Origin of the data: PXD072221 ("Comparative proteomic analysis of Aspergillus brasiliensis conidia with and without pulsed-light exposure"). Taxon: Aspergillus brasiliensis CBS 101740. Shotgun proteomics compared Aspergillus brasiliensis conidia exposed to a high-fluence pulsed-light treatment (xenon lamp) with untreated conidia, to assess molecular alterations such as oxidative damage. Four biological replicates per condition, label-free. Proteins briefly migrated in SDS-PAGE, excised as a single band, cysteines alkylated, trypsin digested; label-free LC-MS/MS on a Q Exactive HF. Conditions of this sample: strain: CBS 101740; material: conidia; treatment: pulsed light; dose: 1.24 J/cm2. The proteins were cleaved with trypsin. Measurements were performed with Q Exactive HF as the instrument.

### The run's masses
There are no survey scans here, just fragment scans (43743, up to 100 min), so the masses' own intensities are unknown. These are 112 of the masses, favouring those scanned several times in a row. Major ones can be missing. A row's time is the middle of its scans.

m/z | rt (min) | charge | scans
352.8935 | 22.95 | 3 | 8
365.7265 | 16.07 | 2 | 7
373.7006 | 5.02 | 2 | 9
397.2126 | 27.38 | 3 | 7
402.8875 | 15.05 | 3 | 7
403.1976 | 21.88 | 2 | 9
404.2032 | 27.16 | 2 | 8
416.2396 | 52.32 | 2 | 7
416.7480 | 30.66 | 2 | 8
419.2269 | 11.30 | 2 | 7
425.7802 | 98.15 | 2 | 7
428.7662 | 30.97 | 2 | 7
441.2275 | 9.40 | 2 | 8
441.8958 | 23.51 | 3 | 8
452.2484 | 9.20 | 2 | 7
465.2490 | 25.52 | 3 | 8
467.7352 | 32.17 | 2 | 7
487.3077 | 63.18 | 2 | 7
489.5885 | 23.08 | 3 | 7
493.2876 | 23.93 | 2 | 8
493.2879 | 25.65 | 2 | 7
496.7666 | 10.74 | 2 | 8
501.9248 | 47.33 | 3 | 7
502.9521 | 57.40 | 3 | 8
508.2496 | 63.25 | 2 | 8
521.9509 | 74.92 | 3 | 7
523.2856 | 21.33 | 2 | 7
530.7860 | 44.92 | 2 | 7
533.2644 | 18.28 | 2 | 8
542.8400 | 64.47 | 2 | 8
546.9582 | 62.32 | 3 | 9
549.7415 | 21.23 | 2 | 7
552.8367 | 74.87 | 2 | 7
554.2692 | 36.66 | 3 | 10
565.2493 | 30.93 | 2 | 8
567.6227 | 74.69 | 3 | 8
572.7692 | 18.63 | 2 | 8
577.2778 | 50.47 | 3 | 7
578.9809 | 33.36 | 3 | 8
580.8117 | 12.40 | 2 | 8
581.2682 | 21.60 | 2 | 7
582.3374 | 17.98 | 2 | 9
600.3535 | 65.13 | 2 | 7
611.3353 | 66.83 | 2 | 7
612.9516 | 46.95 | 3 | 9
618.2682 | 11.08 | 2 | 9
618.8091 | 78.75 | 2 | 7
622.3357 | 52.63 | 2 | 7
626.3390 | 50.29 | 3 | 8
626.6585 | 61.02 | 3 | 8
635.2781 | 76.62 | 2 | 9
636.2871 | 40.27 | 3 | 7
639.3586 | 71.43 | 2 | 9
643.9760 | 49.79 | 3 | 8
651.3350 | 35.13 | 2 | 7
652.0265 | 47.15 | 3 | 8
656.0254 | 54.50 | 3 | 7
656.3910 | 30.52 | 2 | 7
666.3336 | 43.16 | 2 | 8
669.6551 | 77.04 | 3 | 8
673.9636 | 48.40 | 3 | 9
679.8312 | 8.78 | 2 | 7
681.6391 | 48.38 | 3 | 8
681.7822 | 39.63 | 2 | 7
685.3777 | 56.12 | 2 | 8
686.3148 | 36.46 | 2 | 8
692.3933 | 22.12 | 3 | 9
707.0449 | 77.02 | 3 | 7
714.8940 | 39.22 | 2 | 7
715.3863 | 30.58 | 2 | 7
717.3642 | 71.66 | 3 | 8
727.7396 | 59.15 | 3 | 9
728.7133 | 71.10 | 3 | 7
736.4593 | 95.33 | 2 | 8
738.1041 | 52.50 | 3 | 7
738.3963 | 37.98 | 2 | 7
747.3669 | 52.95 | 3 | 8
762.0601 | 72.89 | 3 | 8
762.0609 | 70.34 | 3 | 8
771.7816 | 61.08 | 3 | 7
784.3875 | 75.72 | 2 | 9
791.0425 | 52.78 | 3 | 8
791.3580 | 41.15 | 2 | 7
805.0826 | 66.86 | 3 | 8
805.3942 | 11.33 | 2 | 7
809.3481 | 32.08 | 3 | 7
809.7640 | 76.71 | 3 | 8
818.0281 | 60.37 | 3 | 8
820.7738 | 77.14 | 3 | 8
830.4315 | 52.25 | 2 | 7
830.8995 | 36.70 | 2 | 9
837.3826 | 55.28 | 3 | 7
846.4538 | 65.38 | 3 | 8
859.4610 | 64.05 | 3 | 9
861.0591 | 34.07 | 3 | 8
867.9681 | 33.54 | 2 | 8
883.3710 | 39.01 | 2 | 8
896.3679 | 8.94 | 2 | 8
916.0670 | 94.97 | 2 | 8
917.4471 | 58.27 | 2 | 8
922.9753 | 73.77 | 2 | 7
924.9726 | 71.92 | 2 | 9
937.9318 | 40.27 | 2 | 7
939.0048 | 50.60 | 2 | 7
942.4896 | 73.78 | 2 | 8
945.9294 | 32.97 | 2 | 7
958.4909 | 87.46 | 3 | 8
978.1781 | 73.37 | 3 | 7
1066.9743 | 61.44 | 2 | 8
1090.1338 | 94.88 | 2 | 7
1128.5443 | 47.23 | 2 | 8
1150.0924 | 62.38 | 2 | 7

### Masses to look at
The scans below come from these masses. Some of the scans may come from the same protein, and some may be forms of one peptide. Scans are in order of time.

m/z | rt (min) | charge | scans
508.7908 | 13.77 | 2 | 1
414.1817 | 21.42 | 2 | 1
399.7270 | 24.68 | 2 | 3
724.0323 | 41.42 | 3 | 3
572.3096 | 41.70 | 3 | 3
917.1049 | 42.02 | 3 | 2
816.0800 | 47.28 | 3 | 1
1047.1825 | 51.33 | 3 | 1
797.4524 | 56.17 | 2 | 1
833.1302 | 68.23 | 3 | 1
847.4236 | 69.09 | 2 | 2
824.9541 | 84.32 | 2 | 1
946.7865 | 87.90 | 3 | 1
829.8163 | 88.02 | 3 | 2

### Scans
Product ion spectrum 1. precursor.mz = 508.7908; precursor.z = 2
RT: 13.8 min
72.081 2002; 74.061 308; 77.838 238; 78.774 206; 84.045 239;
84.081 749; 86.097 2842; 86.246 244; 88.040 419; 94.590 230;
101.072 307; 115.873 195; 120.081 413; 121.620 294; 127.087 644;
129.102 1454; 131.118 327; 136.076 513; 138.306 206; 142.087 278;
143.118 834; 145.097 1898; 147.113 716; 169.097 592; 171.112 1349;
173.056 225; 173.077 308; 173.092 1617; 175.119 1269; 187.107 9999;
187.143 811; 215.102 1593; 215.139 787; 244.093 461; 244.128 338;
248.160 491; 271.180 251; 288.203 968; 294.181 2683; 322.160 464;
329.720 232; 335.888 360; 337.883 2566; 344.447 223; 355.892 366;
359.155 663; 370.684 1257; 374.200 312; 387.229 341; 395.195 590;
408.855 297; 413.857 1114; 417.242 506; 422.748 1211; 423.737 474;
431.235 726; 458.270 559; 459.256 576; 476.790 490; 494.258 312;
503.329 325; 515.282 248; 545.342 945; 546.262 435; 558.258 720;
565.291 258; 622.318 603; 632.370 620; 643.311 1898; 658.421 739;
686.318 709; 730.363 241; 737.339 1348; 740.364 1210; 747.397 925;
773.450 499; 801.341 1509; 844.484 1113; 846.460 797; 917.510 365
Peptide call: TAADIKEIR (prob. 99%)
From: 2-methylcitrate dehydratase (ASPBRDRAFT_46365, A0A1L9UBK0)
Peak labels: a1 = 74.06, imm(E-H2O) = 84.05, imm(K-NH3) = 84.08, imm(L/I) = 86.10, imm(D) = 88.04, a2 = 145.10, b2 = 173.09, y1 = 175.12, b3 = 244.13, y2-NH3 = 271.18, y2 = 288.20, y5++ = 329.72, b4 = 359.16, y6++ = 387.23, y3 = 417.24, y7++ = 422.75, y8++ = 458.27, y4 = 545.34, y5 = 658.42, y6 = 773.45, y7 = 844.48
Another precursor seems to contribute: DVDGAYM[Oxidation]TK, charge 2, m/z 508.22; its peaks: y1 = 147.11, b2 = 215.10, y2 = 248.16, y3 = 395.20, y4 = 558.26, y6 = 686.32, y7 = 801.34

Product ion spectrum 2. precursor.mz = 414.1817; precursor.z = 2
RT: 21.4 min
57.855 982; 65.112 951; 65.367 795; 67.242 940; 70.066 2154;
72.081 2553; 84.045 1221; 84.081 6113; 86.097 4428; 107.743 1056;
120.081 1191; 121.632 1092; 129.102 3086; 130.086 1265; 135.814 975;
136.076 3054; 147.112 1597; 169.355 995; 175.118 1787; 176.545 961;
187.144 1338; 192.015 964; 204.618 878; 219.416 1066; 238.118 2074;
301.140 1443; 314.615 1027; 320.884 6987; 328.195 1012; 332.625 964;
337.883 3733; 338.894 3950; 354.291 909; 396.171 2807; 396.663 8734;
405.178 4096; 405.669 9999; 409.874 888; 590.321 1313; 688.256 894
Peptide call: unassigned

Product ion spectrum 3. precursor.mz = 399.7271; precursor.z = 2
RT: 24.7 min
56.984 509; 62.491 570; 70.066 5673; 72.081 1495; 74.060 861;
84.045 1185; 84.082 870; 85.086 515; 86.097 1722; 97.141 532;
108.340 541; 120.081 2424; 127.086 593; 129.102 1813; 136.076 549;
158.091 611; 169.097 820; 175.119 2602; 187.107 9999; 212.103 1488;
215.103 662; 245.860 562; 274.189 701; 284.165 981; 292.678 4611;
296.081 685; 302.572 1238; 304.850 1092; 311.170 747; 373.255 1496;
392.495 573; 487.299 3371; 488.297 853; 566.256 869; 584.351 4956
Peptide call: DVPNVVR (prob. 99%)
From: AMP-activated protein kinase glycogen-binding domain-containing protein (ASPBRDRAFT_583032, A0A1L9UJW4)
Peak labels: imm(P) = 70.07, imm(V) = 72.08, y1-NH3 = 158.09, y1 = 175.12, a2 = 187.11, internal-PN = 212.10, b2 = 215.10, y2 = 274.19, a3 = 284.17, y5++ = 292.68, internal-VPN = 311.17, y3 = 373.26, y4 = 487.30, y5 = 584.35

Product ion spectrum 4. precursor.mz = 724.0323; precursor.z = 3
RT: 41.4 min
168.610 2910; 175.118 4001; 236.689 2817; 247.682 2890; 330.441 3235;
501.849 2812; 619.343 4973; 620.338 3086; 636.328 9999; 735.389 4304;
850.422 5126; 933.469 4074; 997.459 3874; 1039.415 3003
Peptide call: KDYVILGGGQAAM[Oxidation]DVTTTSAR (prob. 90%)
From: Eukaryotic translation initiation factor 3 subunit I (TIF34, A0A1L9UVB5)
Peak labels: y1 = 175.12, b5 = 619.34, y6 = 636.33, y7 = 735.39, y8 = 850.42, y9 = 997.46

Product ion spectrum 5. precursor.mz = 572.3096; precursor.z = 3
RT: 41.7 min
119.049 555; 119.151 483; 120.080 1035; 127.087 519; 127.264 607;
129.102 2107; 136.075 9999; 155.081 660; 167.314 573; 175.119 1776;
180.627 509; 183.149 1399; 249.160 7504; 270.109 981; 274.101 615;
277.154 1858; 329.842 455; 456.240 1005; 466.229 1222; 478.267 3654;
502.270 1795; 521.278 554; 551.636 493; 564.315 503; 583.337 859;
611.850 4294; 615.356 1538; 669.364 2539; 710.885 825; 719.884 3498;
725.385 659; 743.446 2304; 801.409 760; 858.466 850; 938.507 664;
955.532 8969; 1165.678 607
Peptide call: no confident match

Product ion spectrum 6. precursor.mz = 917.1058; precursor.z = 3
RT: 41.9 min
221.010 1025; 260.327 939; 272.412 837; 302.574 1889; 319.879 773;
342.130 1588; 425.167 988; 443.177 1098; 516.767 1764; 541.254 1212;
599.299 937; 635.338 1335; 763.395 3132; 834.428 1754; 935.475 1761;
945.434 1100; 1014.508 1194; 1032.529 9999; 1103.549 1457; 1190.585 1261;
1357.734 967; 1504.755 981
Peptide call: TVDSGVESGIAPEDTTSAPTAGATGASATK (prob. 90%)
From: AMP-activated protein kinase glycogen-binding domain-containing protein (ASPBRDRAFT_583032, A0A1L9UJW4)
Peak labels: internal-PED = 342.13, internal-PEDT = 443.18, y12++ = 516.77, b6-H2O = 541.25, y7 = 635.34, y9 = 763.40, y10 = 834.43, y11 = 935.48, b10 = 945.43, y12-H2O = 1014.51, y12 = 1032.53, y13 = 1103.55, y14 = 1190.59

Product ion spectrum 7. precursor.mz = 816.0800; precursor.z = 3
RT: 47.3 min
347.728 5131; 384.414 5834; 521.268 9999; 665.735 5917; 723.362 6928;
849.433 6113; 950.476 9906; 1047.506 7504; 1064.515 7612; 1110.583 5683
Peptide call: LNPGEKVPDPSTFNTNTISSTAR (prob. 60%)
From: AMP-activated protein kinase glycogen-binding domain-containing protein (ASPBRDRAFT_583032, A0A1L9UJW4), if the peptide is right
Peak labels: y5 = 521.27, y8 = 849.43, b9 = 950.48, y10-NH3 = 1047.51, y10 = 1064.52

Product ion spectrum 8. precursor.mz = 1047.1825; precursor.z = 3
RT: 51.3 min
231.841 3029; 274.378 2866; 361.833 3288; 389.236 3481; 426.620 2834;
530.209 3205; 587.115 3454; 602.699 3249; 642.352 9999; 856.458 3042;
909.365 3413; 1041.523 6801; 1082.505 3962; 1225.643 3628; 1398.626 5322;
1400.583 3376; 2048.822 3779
Peptide call: HGQNGYNPTISSAAPGSTTAALGQDVPLEQR at M+2 (prob. 60%)
From: AMP-activated protein kinase glycogen-binding domain-containing protein (ASPBRDRAFT_583032, A0A1L9UJW4), if the peptide is right
Peak labels: y5 = 642.35, y9 = 1041.52, y11 = 1225.64, b14 = 1398.63

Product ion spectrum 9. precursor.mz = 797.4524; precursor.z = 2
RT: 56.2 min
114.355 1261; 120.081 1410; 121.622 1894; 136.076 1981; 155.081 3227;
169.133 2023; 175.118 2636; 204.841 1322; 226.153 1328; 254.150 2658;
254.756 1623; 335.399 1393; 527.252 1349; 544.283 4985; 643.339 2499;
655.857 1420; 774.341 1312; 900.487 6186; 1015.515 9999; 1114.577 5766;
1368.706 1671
Peptide call: LLGPVVDGTVVPNGTR (prob. 90%)
From: 2-methylcitrate dehydratase (ASPBRDRAFT_46365, A0A1L9UBK0)
Peak labels: internal-GP = 155.08, y1 = 175.12, internal-GPV = 254.15, y5-NH3 = 527.25, y5 = 544.28, y13++ = 655.86, y9 = 900.49, y10 = 1015.52, y11 = 1114.58

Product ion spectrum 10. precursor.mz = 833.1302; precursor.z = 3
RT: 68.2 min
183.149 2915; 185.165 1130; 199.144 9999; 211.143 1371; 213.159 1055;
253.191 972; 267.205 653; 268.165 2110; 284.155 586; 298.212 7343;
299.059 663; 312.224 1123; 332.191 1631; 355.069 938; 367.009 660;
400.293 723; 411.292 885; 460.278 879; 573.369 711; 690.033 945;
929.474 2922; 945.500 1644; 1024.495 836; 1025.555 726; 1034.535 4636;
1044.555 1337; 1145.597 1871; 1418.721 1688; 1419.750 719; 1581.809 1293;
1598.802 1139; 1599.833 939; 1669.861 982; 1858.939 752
Peptide call: not identified

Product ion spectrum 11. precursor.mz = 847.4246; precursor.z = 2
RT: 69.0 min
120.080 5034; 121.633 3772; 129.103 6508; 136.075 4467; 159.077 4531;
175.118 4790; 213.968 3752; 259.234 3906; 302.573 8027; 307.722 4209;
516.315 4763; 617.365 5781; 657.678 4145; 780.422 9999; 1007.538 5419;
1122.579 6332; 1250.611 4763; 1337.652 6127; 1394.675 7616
Peptide call: DALGSQDNLYTVIER (prob. 99%)
From: Mannitol 2-dehydrogenase (ASPBRDRAFT_197155, A0A1L9UFL0)
Peak labels: imm(Y) = 136.08, a2 = 159.08, y1 = 175.12, y4 = 516.32, y5 = 617.37, y6 = 780.42, y8 = 1007.54, y9 = 1122.58, y11 = 1337.65, y12 = 1394.68

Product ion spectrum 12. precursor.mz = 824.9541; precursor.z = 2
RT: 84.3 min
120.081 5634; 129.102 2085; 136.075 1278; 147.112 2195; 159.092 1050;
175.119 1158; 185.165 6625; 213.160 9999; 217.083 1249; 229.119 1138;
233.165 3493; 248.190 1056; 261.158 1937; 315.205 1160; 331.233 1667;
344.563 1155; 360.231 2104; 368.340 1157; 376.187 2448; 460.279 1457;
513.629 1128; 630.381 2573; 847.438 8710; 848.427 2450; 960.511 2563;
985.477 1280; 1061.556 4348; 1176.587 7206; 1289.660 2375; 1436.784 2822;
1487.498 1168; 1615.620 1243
Peptide call: LVFLDTLGC[Carbamidomethyl]GLEALK (prob. 99%)
From: 2-methylcitrate dehydratase (ASPBRDRAFT_46365, A0A1L9UBK0)
Peak labels: imm(F) = 120.08, y1-H2O = 129.10, y1 = 147.11, a2 = 185.17, b2 = 213.16, internal-DT = 217.08, internal-LD = 229.12, internal-FL-CO = 233.17, internal-FL = 261.16, y3 = 331.23, b3 = 360.23, internal-FLD = 376.19, y4 = 460.28, y6 = 630.38, y8 = 847.44, y9 = 960.51, y10 = 1061.56, y11 = 1176.59, y12 = 1289.66

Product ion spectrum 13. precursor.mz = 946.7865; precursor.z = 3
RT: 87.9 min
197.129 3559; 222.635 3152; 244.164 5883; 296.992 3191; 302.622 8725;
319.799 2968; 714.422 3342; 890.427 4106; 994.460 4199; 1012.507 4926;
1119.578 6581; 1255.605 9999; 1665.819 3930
Peptide call: AEDLIDFFPNGSYIGWSGFTGVGYPK at M+1 (prob. 45%); or AEDLIDFFPN[Deamidated]GSYIGWSGFTGVGYPK (prob. 10%)
Deamidation and a 13C precursor both add about 1 Da.
From: Acetyl-CoA hydrolase (ASPBRDRAFT_125523, A0A1L9UJ45), if the peptide is right
Peak labels for the leading candidate: y2 = 244.16, y10 = 1012.51, y12 = 1255.61

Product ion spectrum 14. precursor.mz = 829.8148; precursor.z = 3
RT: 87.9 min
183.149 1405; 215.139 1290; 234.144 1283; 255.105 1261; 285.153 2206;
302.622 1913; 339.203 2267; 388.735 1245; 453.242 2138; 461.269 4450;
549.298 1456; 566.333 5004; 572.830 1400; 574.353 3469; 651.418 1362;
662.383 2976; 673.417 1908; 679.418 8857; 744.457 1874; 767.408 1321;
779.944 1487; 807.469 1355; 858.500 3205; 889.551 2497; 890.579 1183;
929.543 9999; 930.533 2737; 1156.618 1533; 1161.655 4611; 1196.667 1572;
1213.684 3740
Peptide call: LPQNLLPIQSGIGNIANAVIGGLSK (prob. 99%)
From: Acetyl-CoA hydrolase (ASPBRDRAFT_125523, A0A1L9UJ45)
Peak labels: a2 = 183.15, y2 = 234.14, internal-IGN = 285.15, b3 = 339.20, b4 = 453.24, y5 = 461.27, b5-NH3 = 549.30, b5 = 566.33, y6 = 574.35, a6 = 651.42, b6-NH3 = 662.38, y7 = 673.42, b6 = 679.42, y8 = 744.46, y9 = 858.50, b8 = 889.55, y10 = 929.54, b11 = 1161.66, y13-NH3 = 1196.67, y13 = 1213.68

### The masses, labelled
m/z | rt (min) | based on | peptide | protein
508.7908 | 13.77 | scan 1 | TAADIKEIR | 2-methylcitrate dehydratase (A0A1L9UBK0)
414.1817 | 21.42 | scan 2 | unassigned | -
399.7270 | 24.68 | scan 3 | DVPNVVR | AMP-activated protein kinase glycogen-binding domain-containing protein (A0A1L9UJW4)
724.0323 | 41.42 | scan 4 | KDYVILGGGQAAM[Oxidation]DVTTTSAR | TIF34
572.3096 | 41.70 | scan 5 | unassigned | -
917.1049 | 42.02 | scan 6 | TVDSGVESGIAPEDTTSAPTAGATGASATK | AMP-activated protein kinase glycogen-binding domain-containing protein (A0A1L9UJW4)
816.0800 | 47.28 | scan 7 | LNPGEKVPDPSTFNTNTISSTAR (uncertain) | AMP-activated protein kinase glycogen-binding domain-containing protein (A0A1L9UJW4), if the peptide is right
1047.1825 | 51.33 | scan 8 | HGQNGYNPTISSAAPGSTTAALGQDVPLEQR at M+2 (uncertain) | AMP-activated protein kinase glycogen-binding domain-containing protein (A0A1L9UJW4), if the peptide is right
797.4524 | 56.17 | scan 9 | LLGPVVDGTVVPNGTR | 2-methylcitrate dehydratase (A0A1L9UBK0)
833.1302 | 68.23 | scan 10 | unassigned | -
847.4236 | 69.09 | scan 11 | DALGSQDNLYTVIER | Mannitol 2-dehydrogenase (A0A1L9UFL0)
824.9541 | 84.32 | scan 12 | LVFLDTLGC[Carbamidomethyl]GLEALK | 2-methylcitrate dehydratase (A0A1L9UBK0)
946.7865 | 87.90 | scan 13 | AEDLIDFFPNGSYIGWSGFTGVGYPK at M+1 (only a guess) | Acetyl-CoA hydrolase (A0A1L9UJ45), if the peptide is right
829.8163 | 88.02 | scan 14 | LPQNLLPIQSGIGNIANAVIGGLSK | Acetyl-CoA hydrolase (A0A1L9UJ45)

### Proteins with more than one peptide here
- Scans 1, 9 and 12: 3 peptides of 2-methylcitrate dehydratase (ASPBRDRAFT_46365, A0A1L9UBK0). These scans cover residues 100-114, 121-136 and 378-386 of its 558 residues.
- Scans 3 and 6: 2 peptides of AMP-activated protein kinase glycogen-binding domain-containing protein (ASPBRDRAFT_583032, A0A1L9UJW4). These scans cover residues 302-308 and 562-591 of its 667 residues. Scans 7 and 8 may belong here too.